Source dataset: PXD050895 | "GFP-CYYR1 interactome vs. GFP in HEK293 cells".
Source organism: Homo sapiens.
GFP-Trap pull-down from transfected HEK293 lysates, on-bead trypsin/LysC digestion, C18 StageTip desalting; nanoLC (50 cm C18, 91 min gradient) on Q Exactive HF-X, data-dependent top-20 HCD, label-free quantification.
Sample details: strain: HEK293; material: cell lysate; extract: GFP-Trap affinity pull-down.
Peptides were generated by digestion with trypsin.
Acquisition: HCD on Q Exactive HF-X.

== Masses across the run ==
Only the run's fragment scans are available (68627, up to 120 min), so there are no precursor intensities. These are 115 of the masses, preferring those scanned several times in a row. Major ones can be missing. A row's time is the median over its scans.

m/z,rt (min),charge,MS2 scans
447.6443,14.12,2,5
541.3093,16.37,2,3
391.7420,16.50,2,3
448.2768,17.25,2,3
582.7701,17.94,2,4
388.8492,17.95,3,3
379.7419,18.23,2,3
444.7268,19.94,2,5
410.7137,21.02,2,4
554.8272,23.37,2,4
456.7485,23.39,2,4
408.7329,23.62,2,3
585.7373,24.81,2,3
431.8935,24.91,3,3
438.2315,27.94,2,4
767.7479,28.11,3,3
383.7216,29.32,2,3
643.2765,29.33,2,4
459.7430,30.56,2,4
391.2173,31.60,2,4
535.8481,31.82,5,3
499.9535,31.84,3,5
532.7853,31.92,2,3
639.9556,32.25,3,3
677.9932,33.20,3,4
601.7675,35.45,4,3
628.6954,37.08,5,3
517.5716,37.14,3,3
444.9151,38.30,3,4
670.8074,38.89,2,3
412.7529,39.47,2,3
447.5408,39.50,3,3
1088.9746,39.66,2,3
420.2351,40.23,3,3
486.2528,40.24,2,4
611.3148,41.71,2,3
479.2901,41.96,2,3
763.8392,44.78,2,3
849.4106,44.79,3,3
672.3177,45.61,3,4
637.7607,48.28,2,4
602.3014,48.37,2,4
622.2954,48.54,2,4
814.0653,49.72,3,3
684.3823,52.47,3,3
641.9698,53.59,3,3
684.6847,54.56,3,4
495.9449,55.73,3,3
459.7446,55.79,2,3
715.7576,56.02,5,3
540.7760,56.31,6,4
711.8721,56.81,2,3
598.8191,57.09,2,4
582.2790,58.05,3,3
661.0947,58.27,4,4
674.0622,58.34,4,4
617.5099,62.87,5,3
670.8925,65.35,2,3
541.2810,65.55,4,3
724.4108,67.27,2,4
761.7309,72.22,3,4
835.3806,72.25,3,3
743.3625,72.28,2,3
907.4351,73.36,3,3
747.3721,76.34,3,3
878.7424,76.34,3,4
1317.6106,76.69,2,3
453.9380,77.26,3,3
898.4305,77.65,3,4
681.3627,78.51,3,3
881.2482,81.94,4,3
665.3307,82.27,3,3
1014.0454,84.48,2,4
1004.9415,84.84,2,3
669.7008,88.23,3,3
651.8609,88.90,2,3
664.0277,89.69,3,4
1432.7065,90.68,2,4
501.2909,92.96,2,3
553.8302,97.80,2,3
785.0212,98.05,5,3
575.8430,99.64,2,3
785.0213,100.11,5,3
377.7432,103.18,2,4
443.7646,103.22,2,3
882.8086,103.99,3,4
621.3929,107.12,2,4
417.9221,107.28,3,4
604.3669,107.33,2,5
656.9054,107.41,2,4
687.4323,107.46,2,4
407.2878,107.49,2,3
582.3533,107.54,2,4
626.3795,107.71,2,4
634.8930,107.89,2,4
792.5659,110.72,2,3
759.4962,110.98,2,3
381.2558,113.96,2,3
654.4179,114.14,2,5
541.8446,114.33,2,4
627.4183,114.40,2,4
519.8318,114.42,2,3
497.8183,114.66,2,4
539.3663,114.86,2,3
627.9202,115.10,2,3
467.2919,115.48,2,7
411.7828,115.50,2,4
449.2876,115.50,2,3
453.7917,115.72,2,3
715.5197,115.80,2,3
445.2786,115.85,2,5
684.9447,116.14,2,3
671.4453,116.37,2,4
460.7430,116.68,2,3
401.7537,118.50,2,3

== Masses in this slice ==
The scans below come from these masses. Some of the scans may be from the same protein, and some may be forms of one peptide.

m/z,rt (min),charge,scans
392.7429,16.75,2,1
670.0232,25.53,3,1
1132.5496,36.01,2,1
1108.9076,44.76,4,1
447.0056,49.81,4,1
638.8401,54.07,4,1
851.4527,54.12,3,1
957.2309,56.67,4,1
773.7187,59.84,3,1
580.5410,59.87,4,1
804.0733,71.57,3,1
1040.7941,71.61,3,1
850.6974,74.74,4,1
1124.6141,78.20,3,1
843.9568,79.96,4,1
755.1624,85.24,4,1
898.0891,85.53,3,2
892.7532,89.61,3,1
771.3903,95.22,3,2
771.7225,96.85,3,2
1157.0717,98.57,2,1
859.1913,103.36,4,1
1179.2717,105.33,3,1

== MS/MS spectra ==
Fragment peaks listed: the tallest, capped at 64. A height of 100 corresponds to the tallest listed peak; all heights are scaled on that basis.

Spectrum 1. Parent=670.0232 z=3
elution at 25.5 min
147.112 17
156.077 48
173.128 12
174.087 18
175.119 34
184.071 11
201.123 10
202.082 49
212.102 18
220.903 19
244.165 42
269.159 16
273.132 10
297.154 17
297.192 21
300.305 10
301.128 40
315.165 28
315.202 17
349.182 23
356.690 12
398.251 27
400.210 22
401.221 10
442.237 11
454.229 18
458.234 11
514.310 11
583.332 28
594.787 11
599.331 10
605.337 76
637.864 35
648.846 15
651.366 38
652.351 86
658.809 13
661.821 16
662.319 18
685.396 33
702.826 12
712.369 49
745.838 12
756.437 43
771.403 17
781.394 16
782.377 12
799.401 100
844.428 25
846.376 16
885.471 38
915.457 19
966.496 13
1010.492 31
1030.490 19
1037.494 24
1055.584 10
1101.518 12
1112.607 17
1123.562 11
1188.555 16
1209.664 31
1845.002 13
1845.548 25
Shortlist:
1. RAAVGQESPGGLEAGNAKAPK (high)
Source protein: Sister chromatid cohesion protein PDS5 homolog A (PDS5A, Q29RF7)
Fragment matches: y(1) = 147.112; y(2) = 244.165; y(3) = 315.202; y(7) = 685.396; y(8) = 756.437; y(9) = 885.471; y(11) = 1055.584; y(12) = 1112.607; y(13) = 1209.664; y(13)++ = 605.337; y(14)++ = 648.846; b(4) = 398.251; b(6) = 583.332; b(7) = 712.369; b(7)++ = 356.690; b(8) = 799.401; b(8)++ = 400.210; b(11) = 1010.492; y(3)-H2O = 297.192; b(8)-H2O = 781.394; b(8)-NH3 = 782.377; internal PGG = 212.102; internal PGGLE = 454.229

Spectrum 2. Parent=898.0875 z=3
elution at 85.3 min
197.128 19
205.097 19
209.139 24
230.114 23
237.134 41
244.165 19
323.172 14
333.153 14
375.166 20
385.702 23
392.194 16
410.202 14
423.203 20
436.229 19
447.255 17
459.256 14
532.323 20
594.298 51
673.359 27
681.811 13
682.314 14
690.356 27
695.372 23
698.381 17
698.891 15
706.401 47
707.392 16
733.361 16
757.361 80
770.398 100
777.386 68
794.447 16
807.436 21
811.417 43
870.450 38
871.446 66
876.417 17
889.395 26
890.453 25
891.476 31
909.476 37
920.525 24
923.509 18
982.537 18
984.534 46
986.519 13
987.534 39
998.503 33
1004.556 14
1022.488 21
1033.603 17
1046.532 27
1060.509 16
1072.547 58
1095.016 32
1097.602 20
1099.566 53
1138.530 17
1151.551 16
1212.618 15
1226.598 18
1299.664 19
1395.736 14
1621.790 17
Shortlist:
1. FGSTQEYEACFGQFILTPHIM(ox)TR (fairly high)
Source protein: Multifunctional protein CAD (CAD, P27708)
Fragment matches: y(3) = 423.203; y(6) = 770.398; y(6)++ = 385.702; y(7) = 871.446; y(7)++ = 436.229; y(8) = 984.534; b(2) = 205.097; y(6)-CH4SO = 706.401; y(8)-CH4SO = 920.525; b(4)-H2O = 375.166

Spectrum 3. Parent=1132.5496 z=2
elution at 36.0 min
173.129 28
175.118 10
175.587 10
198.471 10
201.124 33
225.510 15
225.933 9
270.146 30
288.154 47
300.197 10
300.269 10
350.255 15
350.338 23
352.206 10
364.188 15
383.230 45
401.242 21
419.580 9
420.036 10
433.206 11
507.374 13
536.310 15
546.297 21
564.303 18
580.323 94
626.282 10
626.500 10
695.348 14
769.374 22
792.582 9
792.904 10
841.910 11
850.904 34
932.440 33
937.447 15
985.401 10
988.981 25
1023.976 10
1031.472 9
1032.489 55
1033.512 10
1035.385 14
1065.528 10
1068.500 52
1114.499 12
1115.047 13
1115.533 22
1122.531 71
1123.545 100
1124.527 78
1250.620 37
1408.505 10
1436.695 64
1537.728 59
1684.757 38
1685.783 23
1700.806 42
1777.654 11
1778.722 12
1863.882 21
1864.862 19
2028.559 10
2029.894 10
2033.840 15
Shortlist:
1. SISLYYTGEKGQNQDYRGGK (high)
Source protein: Nucleolin (NCL, P19338)
Fragment matches: y(5) = 580.323; y(6) = 695.348; y(8) = 937.447; y(9) = 1065.528; y(10) = 1122.531; y(11) = 1250.620; y(13) = 1436.695; y(14) = 1537.728; y(14)++ = 769.374; y(15) = 1700.806; y(15)++ = 850.904; y(16) = 1863.882; y(16)++ = 932.440; y(17)++ = 988.981; y(18)++ = 1032.489; b(2) = 201.124; b(3) = 288.154; b(4) = 401.242; b(5) = 564.303; b(15) = 1684.757; y(15)-H2O++ = 841.910; y(18)-NH3++ = 1023.976; b(3)-H2O = 270.146; b(4)-H2O = 383.230; b(5)-H2O = 546.297; a(2) = 173.129; a(5) = 536.310; prec-H2O++ = 1123.545; internal SLY = 364.188

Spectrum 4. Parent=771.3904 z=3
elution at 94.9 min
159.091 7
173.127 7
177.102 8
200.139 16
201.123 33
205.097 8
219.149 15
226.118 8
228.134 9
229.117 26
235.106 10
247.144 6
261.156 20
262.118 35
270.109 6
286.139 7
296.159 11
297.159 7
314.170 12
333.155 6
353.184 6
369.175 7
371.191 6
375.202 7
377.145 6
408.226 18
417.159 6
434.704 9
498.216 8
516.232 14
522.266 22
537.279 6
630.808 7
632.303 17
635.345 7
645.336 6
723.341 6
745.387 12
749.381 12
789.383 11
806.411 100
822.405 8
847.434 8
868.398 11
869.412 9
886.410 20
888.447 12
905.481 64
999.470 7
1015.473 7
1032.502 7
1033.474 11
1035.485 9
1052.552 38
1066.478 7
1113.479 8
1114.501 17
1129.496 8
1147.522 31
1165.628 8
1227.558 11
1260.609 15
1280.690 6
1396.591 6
Shortlist:
1. VEGTEPTTAFNLFVGNLNFNK (high)
Source protein: Nucleolin (NCL, P19338)
Fragment matches: y(2) = 261.156; y(3) = 408.226; y(4) = 522.266; y(5) = 635.345; y(6) = 749.381; y(6)++ = 375.202; y(7) = 806.411; y(8) = 905.481; y(9) = 1052.552; y(10) = 1165.628; b(2) = 229.117; b(3) = 286.139; b(5) = 516.232; b(9) = 886.410; b(10) = 1033.474; b(11) = 1147.522; b(12) = 1260.609; y(7)-NH3 = 789.383; y(8)-NH3 = 888.447; b(4)-H2O = 369.175; b(5)-H2O = 498.216; b(9)-H2O = 868.398; b(10)-H2O = 1015.473; b(11)-H2O = 1129.496; a(2) = 201.123; internal NL-CO = 200.139; internal FV-CO = 219.149; internal NL = 228.134; internal FV = 247.144; internal FN = 262.118; internal AFN = 333.155; internal PTTA = 371.191; internal EGTE = 417.159; internal PTTAFN = 632.303

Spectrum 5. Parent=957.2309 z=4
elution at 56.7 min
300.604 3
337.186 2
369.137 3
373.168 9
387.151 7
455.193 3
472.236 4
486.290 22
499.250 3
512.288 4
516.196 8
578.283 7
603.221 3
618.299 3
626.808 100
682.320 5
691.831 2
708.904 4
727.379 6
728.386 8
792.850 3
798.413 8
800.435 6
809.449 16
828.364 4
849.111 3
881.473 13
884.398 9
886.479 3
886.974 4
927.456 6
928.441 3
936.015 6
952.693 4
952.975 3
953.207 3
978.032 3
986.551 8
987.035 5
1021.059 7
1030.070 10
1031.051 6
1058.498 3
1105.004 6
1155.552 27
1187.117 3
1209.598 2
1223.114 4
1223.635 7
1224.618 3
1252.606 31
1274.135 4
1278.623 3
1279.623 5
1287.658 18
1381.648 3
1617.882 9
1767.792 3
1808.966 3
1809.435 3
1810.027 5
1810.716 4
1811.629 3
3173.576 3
Shortlist:
1. NSPVTKTPPRDLPTIPGVTSPSSDEPPMEASQSHLR (fairly high)
Source protein: Eukaryotic translation initiation factor 4E-binding protein 1 (EIF4EBP1, Q13541)
Fragment matches: y(4) = 512.288; y(6) = 727.379; y(7) = 798.413; y(8) = 927.456; y(9) = 1058.498; y(10) = 1155.552; y(10)++ = 578.283; y(11) = 1252.606; y(11)++ = 626.808; y(12) = 1381.648; y(16) = 1767.792; y(16)++ = 884.398; y(21)++ = 1105.004; b(5) = 499.250; b(7) = 728.386; b(15) = 1617.882; b(15)++ = 809.449; b(17)++ = 886.479; b(18)++ = 936.015; b(19)++ = 986.551; b(20)++ = 1030.070; b(24)++ = 1223.114; b(25)++ = 1287.658; y(11)-NH3++ = 618.299; y(12)-H2O++ = 682.320; b(15)-H2O++ = 800.435; b(19)-NH3++ = 978.032; b(20)-H2O++ = 1021.059; prec-NH3++++ = 952.975; internal TSPS = 373.168; internal PSSD = 387.151; internal EPPM = 455.193; b(17)++ iso1 = 886.974

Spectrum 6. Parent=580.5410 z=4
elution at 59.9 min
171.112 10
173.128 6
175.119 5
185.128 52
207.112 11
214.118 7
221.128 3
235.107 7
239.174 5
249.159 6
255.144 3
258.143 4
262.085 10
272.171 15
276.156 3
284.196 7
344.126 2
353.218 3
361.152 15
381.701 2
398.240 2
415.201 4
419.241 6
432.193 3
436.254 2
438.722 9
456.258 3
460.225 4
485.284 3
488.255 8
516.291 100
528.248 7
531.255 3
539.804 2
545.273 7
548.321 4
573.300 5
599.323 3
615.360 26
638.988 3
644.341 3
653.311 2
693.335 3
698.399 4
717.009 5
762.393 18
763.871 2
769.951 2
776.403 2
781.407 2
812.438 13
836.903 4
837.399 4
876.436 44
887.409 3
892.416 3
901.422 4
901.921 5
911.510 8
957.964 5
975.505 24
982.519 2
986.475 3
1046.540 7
Shortlist:
1. GIAYIEFKTEADAEKTFEEK (fairly high)
Source protein: Nucleolin (NCL, P19338)
Fragment matches: y(2) = 276.156; y(5) = 653.311; y(6) = 781.407; y(14)++ = 836.903; y(15)++ = 901.422; y(17)+++ = 693.335; y(18)+++ = 717.009; b(2) = 171.112; b(17)++ = 957.964; b(17)+++ = 638.988; y(2)-H2O = 258.143; y(15)-H2O++ = 892.416; b(7)-H2O = 776.403; y(14)++ iso1 = 837.399; y(15)++ iso1 = 901.921

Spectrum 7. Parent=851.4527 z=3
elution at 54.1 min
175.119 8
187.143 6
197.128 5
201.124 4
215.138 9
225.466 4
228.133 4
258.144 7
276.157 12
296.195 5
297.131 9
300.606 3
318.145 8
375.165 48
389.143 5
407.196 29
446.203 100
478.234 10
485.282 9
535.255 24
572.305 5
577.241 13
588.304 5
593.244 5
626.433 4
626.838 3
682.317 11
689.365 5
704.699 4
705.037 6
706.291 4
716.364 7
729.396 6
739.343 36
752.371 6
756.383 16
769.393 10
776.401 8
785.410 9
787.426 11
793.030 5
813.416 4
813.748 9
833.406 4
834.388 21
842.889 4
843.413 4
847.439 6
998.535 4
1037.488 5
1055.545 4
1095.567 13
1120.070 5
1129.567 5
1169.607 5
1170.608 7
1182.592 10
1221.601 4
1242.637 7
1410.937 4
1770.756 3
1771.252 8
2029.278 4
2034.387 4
Shortlist:
1. ITVEDSDKQLLKSPELPSPQAEK (high)
Source protein: Mitochondrial disaggregase (CLPB, Q9H078)
Fragment matches: y(2) = 276.157; y(5) = 572.305; y(7) = 756.383; y(9) = 998.535; y(10) = 1095.567; y(11) = 1182.592; y(19)++ = 1055.545; y(20)++ = 1120.070; y(21)++ = 1169.607; b(2) = 215.138; b(10) = 1129.567; b(11) = 1242.637; b(13)++ = 729.396; y(2)-H2O = 258.144; b(2)-H2O = 197.128; b(3)-H2O = 296.195; a(2) = 187.143

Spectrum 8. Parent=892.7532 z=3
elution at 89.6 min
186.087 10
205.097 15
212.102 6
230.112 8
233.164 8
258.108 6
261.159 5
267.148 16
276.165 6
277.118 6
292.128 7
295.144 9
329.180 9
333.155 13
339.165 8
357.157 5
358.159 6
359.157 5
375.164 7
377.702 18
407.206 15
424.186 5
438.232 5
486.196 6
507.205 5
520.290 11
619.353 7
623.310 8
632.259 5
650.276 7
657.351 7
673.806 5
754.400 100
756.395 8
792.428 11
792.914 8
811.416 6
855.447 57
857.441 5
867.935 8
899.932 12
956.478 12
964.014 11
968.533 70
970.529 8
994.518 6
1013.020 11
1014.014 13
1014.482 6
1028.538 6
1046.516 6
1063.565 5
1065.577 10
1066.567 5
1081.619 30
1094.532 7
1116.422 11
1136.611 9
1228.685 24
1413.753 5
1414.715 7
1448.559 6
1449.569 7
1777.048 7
Compared with scan 2, this peptide measures about 16.00 Da lighter. Shared peaks include scan 2's b(2). Moved by the same mass, divided by the ion's charge: scan 2's y(3) to 407.206, y(6) to 754.400, y(6)++ to 377.702, y(7) to 855.447, y(8) to 968.533.
Shortlist:
1. FGSTQEYEACFGQFILTPHIMTR (high)
Source protein: Multifunctional protein CAD (CAD, P27708)
Fragment matches: y(2) = 276.165; y(3) = 407.206; y(4) = 520.290; y(5) = 657.351; y(5)++ = 329.180; y(6) = 754.400; y(6)++ = 377.702; y(7) = 855.447; y(8) = 968.533; y(9) = 1081.619; y(10) = 1228.685; y(12) = 1413.753; y(15)++ = 867.935; b(2) = 205.097; b(3) = 292.128; b(6) = 650.276; b(10) = 1116.422; b(13) = 1448.559; b(4)-H2O = 375.164; b(6)-H2O = 632.259; internal GQ = 186.087; internal TQ-H2O = 212.102; internal TQ = 230.112; internal FI-CO = 233.164; internal QE = 258.108; internal FI = 261.159; internal FGQ = 333.155; internal TQE = 359.157; b(13) iso1 = 1449.569

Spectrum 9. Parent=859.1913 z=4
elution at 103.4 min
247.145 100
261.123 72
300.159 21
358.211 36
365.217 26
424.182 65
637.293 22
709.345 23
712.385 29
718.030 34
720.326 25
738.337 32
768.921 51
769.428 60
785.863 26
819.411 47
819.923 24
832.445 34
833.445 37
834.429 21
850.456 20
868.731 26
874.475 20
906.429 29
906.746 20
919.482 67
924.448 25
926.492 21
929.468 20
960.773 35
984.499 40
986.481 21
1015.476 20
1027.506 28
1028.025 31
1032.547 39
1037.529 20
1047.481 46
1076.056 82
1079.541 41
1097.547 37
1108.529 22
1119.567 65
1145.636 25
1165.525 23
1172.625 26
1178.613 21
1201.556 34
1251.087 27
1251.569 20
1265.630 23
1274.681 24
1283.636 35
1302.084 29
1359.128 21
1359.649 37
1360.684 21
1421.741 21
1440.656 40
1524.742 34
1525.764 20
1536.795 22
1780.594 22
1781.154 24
Shortlist:
1. VFLPSHSLDTVSPSDTLLCFELLSSELAKER (fairly high)
Source protein: Ubiquitin carboxyl-terminal hydrolase 19 (USP19, O94966)
Fragment matches: y(7) = 832.445; y(8) = 919.482; y(9) = 1032.547; y(10) = 1145.636; y(11) = 1274.681; y(12) = 1421.741; y(13) = 1524.742; y(14)++ = 819.411; y(16)++ = 926.492; y(18)++ = 1027.506; y(19)++ = 1076.056; y(20)++ = 1119.567; b(2) = 247.145; b(10) = 1097.547; b(12) = 1283.636; b(10)-H2O = 1079.541; b(11)-H2O = 1178.613; b(12)-H2O = 1265.630; internal FLP = 358.211; internal PSHSLD = 637.293

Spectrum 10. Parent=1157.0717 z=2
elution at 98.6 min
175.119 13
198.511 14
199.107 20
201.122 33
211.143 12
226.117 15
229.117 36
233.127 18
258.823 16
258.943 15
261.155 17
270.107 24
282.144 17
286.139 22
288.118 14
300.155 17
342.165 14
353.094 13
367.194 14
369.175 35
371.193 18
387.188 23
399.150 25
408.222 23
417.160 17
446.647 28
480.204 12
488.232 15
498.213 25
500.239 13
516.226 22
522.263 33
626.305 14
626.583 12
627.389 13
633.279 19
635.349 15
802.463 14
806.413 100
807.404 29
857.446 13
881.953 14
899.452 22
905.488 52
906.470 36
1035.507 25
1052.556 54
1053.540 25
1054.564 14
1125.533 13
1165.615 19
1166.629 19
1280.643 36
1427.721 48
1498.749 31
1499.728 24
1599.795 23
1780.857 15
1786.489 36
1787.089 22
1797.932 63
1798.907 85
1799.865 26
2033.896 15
Relative to scan 4, the neutral mass is about 0.98 Da heavier. Shared peaks include scan 4's y(2), y(3), y(4), y(5), y(7), y(8), y(9) and y(10).
Shortlist:
1. VEGTEPTTAFN(deam)LFVGNLNFNK (fairly high)
Source protein: Nucleolin (NCL, P19338)
Fragment matches: y(2) = 261.155; y(3) = 408.222; y(4) = 522.263; y(5) = 635.349; y(7) = 806.413; y(8) = 905.488; y(9) = 1052.556; y(10) = 1165.615; y(11) = 1280.643; y(12) = 1427.721; y(13) = 1498.749; y(14) = 1599.795; y(16) = 1797.932; y(16)++ = 899.452; b(2) = 229.117; b(3) = 286.139; b(4) = 387.188; b(5) = 516.226; y(9)-NH3 = 1035.507; y(16)-NH3 = 1780.857; b(4)-H2O = 369.175; b(5)-H2O = 498.213; a(2) = 201.122; a(5) = 488.232; internal PT = 199.107; internal EGT-H2O = 270.107; internal PTT-H2O = 282.144; internal EGT = 288.118; internal PTT = 300.155; internal PTTA = 371.193; internal EGTE = 417.160; y(10) iso1 = 1166.629

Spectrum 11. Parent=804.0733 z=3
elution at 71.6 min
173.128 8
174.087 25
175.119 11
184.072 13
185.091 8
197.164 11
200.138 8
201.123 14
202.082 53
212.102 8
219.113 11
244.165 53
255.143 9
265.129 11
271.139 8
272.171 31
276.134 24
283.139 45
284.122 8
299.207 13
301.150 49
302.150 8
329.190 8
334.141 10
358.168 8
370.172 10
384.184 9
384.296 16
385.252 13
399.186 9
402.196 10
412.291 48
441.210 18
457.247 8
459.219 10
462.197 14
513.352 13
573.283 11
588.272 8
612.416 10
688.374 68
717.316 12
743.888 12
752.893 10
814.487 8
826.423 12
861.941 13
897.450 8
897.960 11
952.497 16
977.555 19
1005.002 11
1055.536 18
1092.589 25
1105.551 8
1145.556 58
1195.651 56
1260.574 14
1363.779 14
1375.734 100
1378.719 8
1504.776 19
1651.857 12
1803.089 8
Shortlist:
1. NSVTGGTAAFEPSVDYCVVKIPR (high)
Source protein: Multifunctional protein CAD (CAD, P27708)
Fragment matches: y(1) = 175.119; y(2) = 272.171; y(3) = 385.252; y(4) = 513.352; y(5) = 612.416; y(7) = 814.487; y(8) = 977.555; y(9) = 1092.589; y(12) = 1375.734; y(12)++ = 688.374; y(13) = 1504.776; y(13)++ = 752.893; y(14) = 1651.857; y(14)++ = 826.423; y(15)++ = 861.941; y(16)++ = 897.450; y(19)++ = 1005.002; y(20)++ = 1055.536; b(2) = 202.082; b(3) = 301.150; b(4) = 402.196; b(5) = 459.219; y(2)-NH3 = 255.143; y(13)-H2O++ = 743.888; b(2)-H2O = 184.072; b(3)-H2O = 283.139; b(3)-NH3 = 284.122; b(4)-H2O = 384.184; b(5)-H2O = 441.210; a(2) = 174.087; internal VT-CO = 173.128; internal PS = 185.091; internal VT = 201.123; internal AF = 219.113; internal CVV = 302.150; internal PSVD = 399.186

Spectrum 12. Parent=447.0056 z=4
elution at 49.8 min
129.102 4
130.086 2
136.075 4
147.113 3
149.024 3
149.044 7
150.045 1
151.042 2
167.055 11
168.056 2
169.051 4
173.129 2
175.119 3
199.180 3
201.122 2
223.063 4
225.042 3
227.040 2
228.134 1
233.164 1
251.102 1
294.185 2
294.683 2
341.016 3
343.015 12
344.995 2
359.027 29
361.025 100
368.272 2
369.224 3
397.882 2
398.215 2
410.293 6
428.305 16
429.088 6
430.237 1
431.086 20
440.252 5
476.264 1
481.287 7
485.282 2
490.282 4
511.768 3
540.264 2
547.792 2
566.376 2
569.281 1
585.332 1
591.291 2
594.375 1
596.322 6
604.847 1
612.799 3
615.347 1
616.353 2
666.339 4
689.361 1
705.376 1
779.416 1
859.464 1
Shortlist:
1. RGIPGLPDGRFHLPPR (fairly high)
Source protein: Multifunctional protein CAD (CAD, P27708)
Fragment matches: y(1) = 175.119; y(3) = 369.224; y(8)++ = 490.282; y(9)++ = 547.792; y(10)++ = 596.322; y(10)+++ = 397.882; b(5) = 481.287; b(6) = 594.375; a(6) = 566.376; y(10)+++ iso1 = 398.215

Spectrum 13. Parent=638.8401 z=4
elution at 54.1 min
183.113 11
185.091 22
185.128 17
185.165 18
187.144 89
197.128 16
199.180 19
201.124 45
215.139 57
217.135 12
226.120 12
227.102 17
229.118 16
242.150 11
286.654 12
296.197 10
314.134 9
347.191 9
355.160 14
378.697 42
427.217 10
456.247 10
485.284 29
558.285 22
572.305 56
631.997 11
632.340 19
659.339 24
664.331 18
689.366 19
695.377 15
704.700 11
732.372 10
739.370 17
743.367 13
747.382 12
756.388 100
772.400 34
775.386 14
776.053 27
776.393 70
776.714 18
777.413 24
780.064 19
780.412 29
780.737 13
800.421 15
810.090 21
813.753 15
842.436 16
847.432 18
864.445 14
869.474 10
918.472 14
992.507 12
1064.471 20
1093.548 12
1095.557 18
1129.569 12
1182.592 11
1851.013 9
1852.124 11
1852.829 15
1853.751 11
Same neutral mass as scan 7, at another charge and at about the same time. The peaks in common include scan 7's b(2), b(10), y(5), y(7), y(10) and y(11).
Shortlist:
1. ITVEDSDKQLLKSPELPSPQAEK (high)
Source protein: Mitochondrial disaggregase (CLPB, Q9H078)
Fragment matches: y(3) = 347.191; y(5) = 572.305; y(5)++ = 286.654; y(6) = 659.339; y(7) = 756.388; y(7)++ = 378.697; y(8) = 869.474; y(10) = 1095.557; y(11) = 1182.592; y(21)+++ = 780.064; y(22)+++ = 813.753; b(2) = 215.139; b(5) = 558.285; b(10) = 1129.569; b(15)++ = 842.436; y(7)-NH3 = 739.370; b(2)-H2O = 197.128; b(3)-H2O = 296.197; a(2) = 187.144; internal TV-H2O = 183.113; internal SP = 185.091; internal TV = 201.124; internal PQ = 226.120; internal PE = 227.102; internal VE = 229.118; internal QL = 242.150; internal SPE = 314.134; internal SPEL = 427.217

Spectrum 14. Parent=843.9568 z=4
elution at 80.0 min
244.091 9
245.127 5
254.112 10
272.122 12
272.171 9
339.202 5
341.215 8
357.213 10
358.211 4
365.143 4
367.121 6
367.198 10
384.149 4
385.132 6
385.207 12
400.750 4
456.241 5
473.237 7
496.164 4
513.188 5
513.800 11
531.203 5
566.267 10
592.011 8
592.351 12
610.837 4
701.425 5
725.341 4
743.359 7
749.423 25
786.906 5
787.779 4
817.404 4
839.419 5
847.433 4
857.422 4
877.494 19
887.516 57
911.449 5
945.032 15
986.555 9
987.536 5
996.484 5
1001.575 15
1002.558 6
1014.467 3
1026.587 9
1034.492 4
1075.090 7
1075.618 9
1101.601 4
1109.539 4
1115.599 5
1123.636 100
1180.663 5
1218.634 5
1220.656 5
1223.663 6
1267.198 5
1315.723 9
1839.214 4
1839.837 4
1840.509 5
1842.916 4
Shortlist:
1. LVQN(deam)GTEPSSLPFLDPNARPLVPEVSIKTPR (fairly high)
Source protein: Multifunctional protein CAD (CAD, P27708)
Fragment matches: y(2) = 272.171; y(6) = 701.425; y(7)++ = 400.750; y(9) = 1026.587; y(9)++ = 513.800; y(16)++ = 887.516; y(16)+++ = 592.011; y(17)++ = 945.032; y(18)++ = 1001.575; y(19)++ = 1075.090; y(20)++ = 1123.636; y(20)+++ = 749.423; y(22)++ = 1223.663; y(23)++ = 1267.198; y(24)++ = 1315.723; y(24)+++ = 877.494; b(3) = 341.215; b(4) = 456.241; b(7) = 743.359; b(10) = 1014.467; b(7)-H2O = 725.341; b(11)-H2O = 1109.539; internal QN(deam) = 244.091; internal PF = 245.127; internal PSS-H2O = 254.112; internal PSS = 272.122; internal LPF = 358.211; internal PSSL = 385.207; internal PFLD = 473.237; y(16)+++ iso1 = 592.351

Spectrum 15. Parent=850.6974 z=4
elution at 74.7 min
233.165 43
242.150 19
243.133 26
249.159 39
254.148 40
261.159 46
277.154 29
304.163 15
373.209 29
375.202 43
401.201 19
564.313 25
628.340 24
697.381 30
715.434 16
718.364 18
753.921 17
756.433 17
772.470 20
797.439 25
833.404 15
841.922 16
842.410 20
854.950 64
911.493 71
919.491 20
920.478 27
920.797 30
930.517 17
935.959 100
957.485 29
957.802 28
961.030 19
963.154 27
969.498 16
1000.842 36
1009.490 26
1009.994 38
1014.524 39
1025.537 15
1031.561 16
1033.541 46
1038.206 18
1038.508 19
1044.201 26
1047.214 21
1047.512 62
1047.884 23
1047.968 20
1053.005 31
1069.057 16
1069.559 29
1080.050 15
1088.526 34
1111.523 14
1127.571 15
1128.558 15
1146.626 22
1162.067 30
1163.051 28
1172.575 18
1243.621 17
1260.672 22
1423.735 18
Shortlist:
1. FLVSVSKENSTASEVLDSLSQSVHVKPENLR (fairly high)
Source protein: Ubiquitin carboxyl-terminal hydrolase 19 (USP19, O94966)
Fragment matches: y(5) = 628.340; y(6) = 756.433; y(12)++ = 697.381; y(13)++ = 753.921; y(14)++ = 797.439; y(15)++ = 854.950; y(16)++ = 911.493; y(17)++ = 961.030; y(18)++ = 1025.537; y(19)++ = 1069.057; y(29)+++ = 1047.214; b(2) = 261.159; b(29)+++ = 1038.206; a(2) = 233.165; internal VSVS = 373.209; y(19)++ iso1 = 1069.559

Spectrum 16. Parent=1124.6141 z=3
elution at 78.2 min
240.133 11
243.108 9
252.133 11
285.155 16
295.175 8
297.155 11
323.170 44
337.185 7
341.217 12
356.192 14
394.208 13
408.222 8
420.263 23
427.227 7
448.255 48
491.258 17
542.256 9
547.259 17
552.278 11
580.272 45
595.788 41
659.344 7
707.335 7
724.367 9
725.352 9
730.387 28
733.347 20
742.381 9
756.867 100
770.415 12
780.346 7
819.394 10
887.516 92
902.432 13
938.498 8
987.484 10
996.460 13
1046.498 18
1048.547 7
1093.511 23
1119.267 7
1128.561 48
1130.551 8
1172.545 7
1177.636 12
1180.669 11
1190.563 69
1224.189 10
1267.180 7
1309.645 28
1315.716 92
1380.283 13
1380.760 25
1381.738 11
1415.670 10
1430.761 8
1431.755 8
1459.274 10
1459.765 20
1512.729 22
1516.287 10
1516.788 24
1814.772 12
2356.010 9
Against scan 14, this peptide measures about 0.98 Da lighter. Shared peaks include that scan's b(3), y(16)++, y(23)++ and y(24)++. Shifted by that mass: scan 14's b(7) to 742.381.
Shortlist:
1. LVQNGTEPSSLPFLDPNARPLVPEVSIKTPR (low)
Source protein: Multifunctional protein CAD (CAD, P27708), if the peptide is right
Fragment matches: y(16)++ = 887.516; y(23)++ = 1267.180; y(24)++ = 1315.716; y(25)++ = 1380.283; y(26)++ = 1430.761; y(27)++ = 1459.274; y(28)++ = 1516.287; b(3) = 341.217; b(7) = 742.381; y(3)-NH3 = 356.192; b(7)-H2O = 724.367; b(7)-NH3 = 725.352; b(10)-NH3 = 996.460; y(27)++ iso1 = 1459.765; y(28)++ iso1 = 1516.788

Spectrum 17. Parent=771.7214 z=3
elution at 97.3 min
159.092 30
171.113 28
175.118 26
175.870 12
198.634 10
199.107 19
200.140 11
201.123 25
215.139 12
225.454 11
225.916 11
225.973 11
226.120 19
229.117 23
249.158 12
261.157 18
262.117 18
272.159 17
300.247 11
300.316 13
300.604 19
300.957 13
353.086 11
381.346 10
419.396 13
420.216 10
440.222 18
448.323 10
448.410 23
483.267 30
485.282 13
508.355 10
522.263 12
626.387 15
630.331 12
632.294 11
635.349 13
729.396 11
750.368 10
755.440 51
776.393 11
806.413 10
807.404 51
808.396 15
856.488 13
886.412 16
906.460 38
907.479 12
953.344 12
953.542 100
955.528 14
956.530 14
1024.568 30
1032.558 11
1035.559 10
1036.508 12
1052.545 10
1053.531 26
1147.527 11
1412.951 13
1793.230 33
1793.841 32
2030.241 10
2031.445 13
The same neutral mass as scan 10, in a different charge state. A modification may sit on another residue here, which would move the fragments between the two sites. The peaks in common include that scan's b(2), y(2), y(4) and y(5).
Shortlist:
1. VEGTEPTTAFNLFVGN(deam)LNFNK (fairly high)
Source protein: Nucleolin (NCL, P19338)
Fragment matches: y(2) = 261.157; y(4) = 522.263; y(5) = 635.349; y(6) = 750.368; y(7) = 807.404; y(8) = 906.460; y(9) = 1053.531; b(2) = 229.117; b(9) = 886.412; b(11) = 1147.527; y(9)-NH3 = 1036.508; a(2) = 201.123

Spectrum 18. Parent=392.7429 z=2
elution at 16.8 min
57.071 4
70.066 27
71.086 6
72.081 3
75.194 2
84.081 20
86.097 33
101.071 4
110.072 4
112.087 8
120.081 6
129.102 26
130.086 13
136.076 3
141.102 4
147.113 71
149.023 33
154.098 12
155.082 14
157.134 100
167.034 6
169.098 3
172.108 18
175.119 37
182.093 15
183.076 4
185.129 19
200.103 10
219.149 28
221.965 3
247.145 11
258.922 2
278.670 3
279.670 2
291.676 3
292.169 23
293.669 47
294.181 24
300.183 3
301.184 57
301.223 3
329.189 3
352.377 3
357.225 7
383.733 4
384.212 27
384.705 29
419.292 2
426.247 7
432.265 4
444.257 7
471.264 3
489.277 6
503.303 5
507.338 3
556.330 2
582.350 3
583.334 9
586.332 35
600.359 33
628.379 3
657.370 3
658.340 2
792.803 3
Shortlist:
1. AIPATRR (fairly high)
Source protein: Eukaryotic translation initiation factor 4E-binding protein 1 (EIF4EBP1, Q13541)
Fragment matches: y(1) = 175.119; y(3) = 432.265; y(4) = 503.303; y(5) = 600.359; y(6)++ = 357.225; b(2) = 185.129; y(5)-H2O = 582.350; y(5)-NH3 = 583.334; y(5)-H2O++ = 291.676; y(5)-NH3++ = 292.169; a(2) = 157.134; internal PATR = 426.247; imm P = 70.066; imm L/I = 86.097; imm R-NH3 = 112.087

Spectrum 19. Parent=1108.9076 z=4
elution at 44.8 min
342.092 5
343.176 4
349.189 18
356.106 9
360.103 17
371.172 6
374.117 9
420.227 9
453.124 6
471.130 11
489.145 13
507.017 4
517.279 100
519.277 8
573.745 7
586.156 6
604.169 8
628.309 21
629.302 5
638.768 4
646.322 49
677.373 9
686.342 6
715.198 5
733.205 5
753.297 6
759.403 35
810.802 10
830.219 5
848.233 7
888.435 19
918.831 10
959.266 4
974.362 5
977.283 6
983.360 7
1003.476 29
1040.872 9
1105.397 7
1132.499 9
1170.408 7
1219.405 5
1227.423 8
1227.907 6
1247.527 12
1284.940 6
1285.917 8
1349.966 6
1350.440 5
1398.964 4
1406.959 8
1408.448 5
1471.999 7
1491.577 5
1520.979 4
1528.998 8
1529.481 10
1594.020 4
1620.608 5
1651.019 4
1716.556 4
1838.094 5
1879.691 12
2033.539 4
Shortlist:
1. NAKKEDSDEEEDDDSEEDEEDDEDEDEDEDEIEPAAMK (high)
Source protein: Nucleolin (NCL, P19338)
Fragment matches: y(3) = 349.189; y(4) = 420.227; y(5) = 517.279; y(6) = 646.322; y(7) = 759.403; y(8) = 888.435; y(9) = 1003.476; y(10) = 1132.499; y(11) = 1247.527; y(13) = 1491.577; b(6) = 686.342; b(10)++ = 573.745; b(13)++ = 753.297; b(14) = 1620.608; b(14)++ = 810.802; b(16)++ = 918.831; b(17)++ = 983.360; b(18)++ = 1040.872; b(19)++ = 1105.397; b(21)++ = 1227.423; b(22)++ = 1284.940; b(24)++ = 1406.959; b(26)++ = 1528.998; b(28)++ = 1651.019; y(6)-H2O = 628.309; y(6)-NH3 = 629.302; b(17)-H2O++ = 974.362; internal EDD-H2O = 342.092; internal DEE-H2O = 356.106; internal EDD = 360.103; internal PAAM = 371.172; internal DEE = 374.117; internal EEDD = 489.145

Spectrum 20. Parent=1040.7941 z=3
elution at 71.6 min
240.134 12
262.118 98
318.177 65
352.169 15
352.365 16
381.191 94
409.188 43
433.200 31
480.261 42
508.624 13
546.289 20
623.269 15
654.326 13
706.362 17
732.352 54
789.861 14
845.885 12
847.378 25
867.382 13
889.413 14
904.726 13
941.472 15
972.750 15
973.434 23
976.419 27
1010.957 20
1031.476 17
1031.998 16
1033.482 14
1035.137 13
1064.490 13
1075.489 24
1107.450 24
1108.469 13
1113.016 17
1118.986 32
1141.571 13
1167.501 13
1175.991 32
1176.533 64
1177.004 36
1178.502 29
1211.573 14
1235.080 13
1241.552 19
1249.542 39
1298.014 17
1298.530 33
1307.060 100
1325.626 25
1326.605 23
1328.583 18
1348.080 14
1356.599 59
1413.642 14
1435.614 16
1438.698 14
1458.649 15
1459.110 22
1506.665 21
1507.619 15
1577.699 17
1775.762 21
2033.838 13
Shortlist:
1. GFGFVDFNSEEDAKAAKEAMEDGEIDGNK (high)
Source protein: Nucleolin (NCL, P19338)
Fragment matches: y(3) = 318.177; y(4) = 433.200; y(5) = 546.289; y(7) = 732.352; y(8) = 847.378; y(9) = 976.419; y(10) = 1107.450; y(11) = 1178.502; y(13) = 1435.614; y(14) = 1506.665; y(15) = 1577.699; y(19)++ = 1010.957; y(20)++ = 1075.489; y(21)++ = 1118.986; y(23)++ = 1249.542; y(24)++ = 1307.060; y(25)++ = 1356.599; y(27)++ = 1458.649; b(3) = 262.118; b(4) = 409.188; y(22)-NH3++ = 1167.501; y(24)-NH3++ = 1298.530; y(25)-NH3++ = 1348.080; b(8)-NH3 = 867.382; b(20)-NH3++ = 1064.490; a(4) = 381.191; prec-NH3+++ = 1035.137

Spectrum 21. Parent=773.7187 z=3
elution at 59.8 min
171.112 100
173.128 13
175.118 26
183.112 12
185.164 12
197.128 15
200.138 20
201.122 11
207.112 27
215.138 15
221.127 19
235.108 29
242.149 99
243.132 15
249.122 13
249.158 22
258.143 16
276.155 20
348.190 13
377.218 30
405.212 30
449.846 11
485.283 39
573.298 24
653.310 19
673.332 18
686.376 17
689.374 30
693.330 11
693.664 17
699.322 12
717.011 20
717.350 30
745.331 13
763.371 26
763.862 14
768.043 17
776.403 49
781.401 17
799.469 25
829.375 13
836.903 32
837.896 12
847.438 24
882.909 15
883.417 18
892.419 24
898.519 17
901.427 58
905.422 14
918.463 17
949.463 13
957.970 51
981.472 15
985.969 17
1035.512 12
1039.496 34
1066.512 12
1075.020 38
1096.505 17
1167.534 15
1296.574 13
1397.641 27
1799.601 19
Same neutral mass as scan 6, in a different charge state and at about the same time. Recurring here: that scan's b(17)++, y(2), y(5), y(6), y(14)++, y(15)++, y(17)+++ and y(18)+++.
Shortlist:
1. GIAYIEFKTEADAEKTFEEK (high)
Source protein: Nucleolin (NCL, P19338)
Fragment matches: y(2) = 276.155; y(5) = 653.310; y(6) = 781.401; y(8) = 981.472; y(9) = 1096.505; y(10) = 1167.534; y(11) = 1296.574; y(12) = 1397.641; y(12)++ = 699.322; y(13)++ = 763.371; y(14)++ = 836.903; y(15)++ = 901.427; y(17)++ = 1039.496; y(17)+++ = 693.330; y(18)++ = 1075.020; y(18)+++ = 717.011; b(2) = 171.112; b(3) = 242.149; b(4) = 405.212; b(17)++ = 957.970; y(2)-H2O = 258.143; y(15)-H2O++ = 892.419; y(18)-NH3++ = 1066.512; b(7)-H2O = 776.403; b(17)-NH3++ = 949.463; a(4) = 377.218; prec-NH3+++ = 768.043; internal AY-CO = 207.112; internal IE-CO = 215.138; internal TF-CO = 221.127; internal AY = 235.108; internal IE = 243.132; internal TF = 249.122; internal IAY = 348.190; y(17)+++ iso1 = 693.664; y(18)+++ iso1 = 717.350

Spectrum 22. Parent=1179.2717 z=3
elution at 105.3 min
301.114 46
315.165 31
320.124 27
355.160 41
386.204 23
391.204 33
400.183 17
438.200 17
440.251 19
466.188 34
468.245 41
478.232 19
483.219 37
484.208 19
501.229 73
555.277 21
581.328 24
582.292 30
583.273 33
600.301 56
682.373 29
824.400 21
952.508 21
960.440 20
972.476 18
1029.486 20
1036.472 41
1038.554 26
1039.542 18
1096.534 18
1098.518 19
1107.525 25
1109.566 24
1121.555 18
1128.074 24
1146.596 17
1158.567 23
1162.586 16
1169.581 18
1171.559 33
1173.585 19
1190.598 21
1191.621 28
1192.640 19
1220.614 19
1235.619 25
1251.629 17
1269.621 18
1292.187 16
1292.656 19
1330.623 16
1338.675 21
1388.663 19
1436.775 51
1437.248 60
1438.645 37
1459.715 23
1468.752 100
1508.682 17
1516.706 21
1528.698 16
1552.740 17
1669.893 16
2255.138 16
Shortlist:
1. SLNADVPEQLITPLVSLGHISMLAPDQFASPM(ox)K (fairly high)
Source protein: Sister chromatid cohesion protein PDS5 homolog A (PDS5A, Q29RF7)
Fragment matches: y(3) = 391.204; y(4) = 478.232; y(7) = 824.400; y(9) = 1036.472; y(10) = 1107.525; y(11) = 1220.614; y(13) = 1438.645; y(21) = 2255.138; y(21)++ = 1128.074; y(27)++ = 1468.752; b(3) = 315.165; b(4) = 386.204; b(5) = 501.229; b(6) = 600.301; y(9)-CH4SO = 972.476; y(22)-H2O++ = 1169.581; b(5)-H2O = 483.219; b(5)-NH3 = 484.208; b(6)-H2O = 582.292; b(6)-NH3 = 583.273; prec-NH3+++ = 1173.585; internal NAD = 301.114; internal PEQ = 355.160; internal NADV = 400.183; internal PEQL = 468.245; internal PEQLI = 581.328; internal PEQLIT = 682.373

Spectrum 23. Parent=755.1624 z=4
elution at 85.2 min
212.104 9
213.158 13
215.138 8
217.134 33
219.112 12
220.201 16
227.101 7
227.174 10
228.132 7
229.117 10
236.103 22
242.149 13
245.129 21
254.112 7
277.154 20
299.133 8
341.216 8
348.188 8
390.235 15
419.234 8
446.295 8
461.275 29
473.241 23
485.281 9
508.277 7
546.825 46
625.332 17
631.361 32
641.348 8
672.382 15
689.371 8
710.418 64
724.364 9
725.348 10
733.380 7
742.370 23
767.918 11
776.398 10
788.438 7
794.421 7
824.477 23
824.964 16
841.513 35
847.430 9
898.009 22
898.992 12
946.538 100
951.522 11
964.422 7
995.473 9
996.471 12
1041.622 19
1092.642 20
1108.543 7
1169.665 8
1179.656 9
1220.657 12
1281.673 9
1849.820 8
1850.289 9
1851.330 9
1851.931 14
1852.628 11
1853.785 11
Shortlist:
1. LVQNGTEPSSLPFLDPNARPLVPEVSIK (fairly high)
Source protein: Multifunctional protein CAD (CAD, P27708)
Fragment matches: y(4) = 446.295; y(6) = 672.382; y(13)++ = 710.418; y(14)++ = 767.918; y(15)++ = 824.477; y(16)++ = 898.009; y(17)++ = 946.538; y(17)+++ = 631.361; b(2) = 213.158; b(3) = 341.216; b(7) = 742.370; y(4)-NH3++ = 215.138; b(7)-H2O = 724.364; b(7)-NH3 = 725.348; b(10)-H2O = 995.473; b(10)-NH3 = 996.471; b(11)-H2O = 1108.543

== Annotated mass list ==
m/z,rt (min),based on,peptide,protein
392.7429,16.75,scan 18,AIPATRR,EIF4EBP1
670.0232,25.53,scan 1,RAAVGQESPGGLEAGNAKAPK,PDS5A
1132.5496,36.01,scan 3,SISLYYTGEKGQNQDYRGGK,NCL
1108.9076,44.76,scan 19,NAKKEDSDEEEDDDSEEDEEDDEDEDEDEDEIEPAAMK,NCL
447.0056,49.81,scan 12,RGIPGLPDGRFHLPPR,CAD
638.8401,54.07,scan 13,ITVEDSDKQLLKSPELPSPQAEK,CLPB
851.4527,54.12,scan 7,ITVEDSDKQLLKSPELPSPQAEK,CLPB
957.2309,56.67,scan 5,NSPVTKTPPRDLPTIPGVTSPSSDEPPMEASQSHLR,EIF4EBP1
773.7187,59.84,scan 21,GIAYIEFKTEADAEKTFEEK,NCL
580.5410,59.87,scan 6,GIAYIEFKTEADAEKTFEEK,NCL
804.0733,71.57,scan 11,NSVTGGTAAFEPSVDYCVVKIPR,CAD
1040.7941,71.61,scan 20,GFGFVDFNSEEDAKAAKEAMEDGEIDGNK,NCL
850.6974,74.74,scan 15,FLVSVSKENSTASEVLDSLSQSVHVKPENLR,USP19
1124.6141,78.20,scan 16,LVQNGTEPSSLPFLDPNARPLVPEVSIKTPR (uncertain),"CAD, if the peptide is right"
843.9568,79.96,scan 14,LVQN(deam)GTEPSSLPFLDPNARPLVPEVSIKTPR,CAD
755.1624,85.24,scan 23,LVQNGTEPSSLPFLDPNARPLVPEVSIK,CAD
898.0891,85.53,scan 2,FGSTQEYEACFGQFILTPHIM(ox)TR,CAD
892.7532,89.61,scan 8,FGSTQEYEACFGQFILTPHIMTR,CAD
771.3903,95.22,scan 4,VEGTEPTTAFNLFVGNLNFNK,NCL
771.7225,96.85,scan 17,VEGTEPTTAFNLFVGN(deam)LNFNK,NCL
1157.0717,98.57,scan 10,VEGTEPTTAFN(deam)LFVGNLNFNK,NCL
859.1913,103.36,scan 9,VFLPSHSLDTVSPSDTLLCFELLSSELAKER,USP19
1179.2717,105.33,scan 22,SLNADVPEQLITPLVSLGHISMLAPDQFASPM(ox)K,PDS5A

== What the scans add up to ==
- Scans 1 and 22: 2 peptides of Sister chromatid cohesion protein PDS5 homolog A (PDS5A, Q29RF7). These scans cover residues 764-796 and 1298-1318 of its 1337 residues.
- Scans 2, 8, 11, 12, 14 and 23: 5 peptides of Multifunctional protein CAD (CAD, P27708). These scans cover residues 138-168, 720-742, 1839-1854 and 2152-2174 of its 2225 residues. Scan 16 may belong here too.
- Scans 3, 4, 6, 10, 17, 19, 20 and 21: 5 peptides of Nucleolin (NCL, P19338). These scans cover residues 139-176, 298-318, 430-449, 458-477 and 611-639 of its 710 residues.
- Scans 5 and 18: 2 peptides of Eukaryotic translation initiation factor 4E-binding protein 1 (EIF4EBP1, Q13541). These scans cover residues 14-20 and 64-99 of its 118 residues.
- Scans 9 and 15: 2 peptides of Ubiquitin carboxyl-terminal hydrolase 19 (USP19, O94966). These scans cover residues 699-729 and 741-771 of its 1318 residues.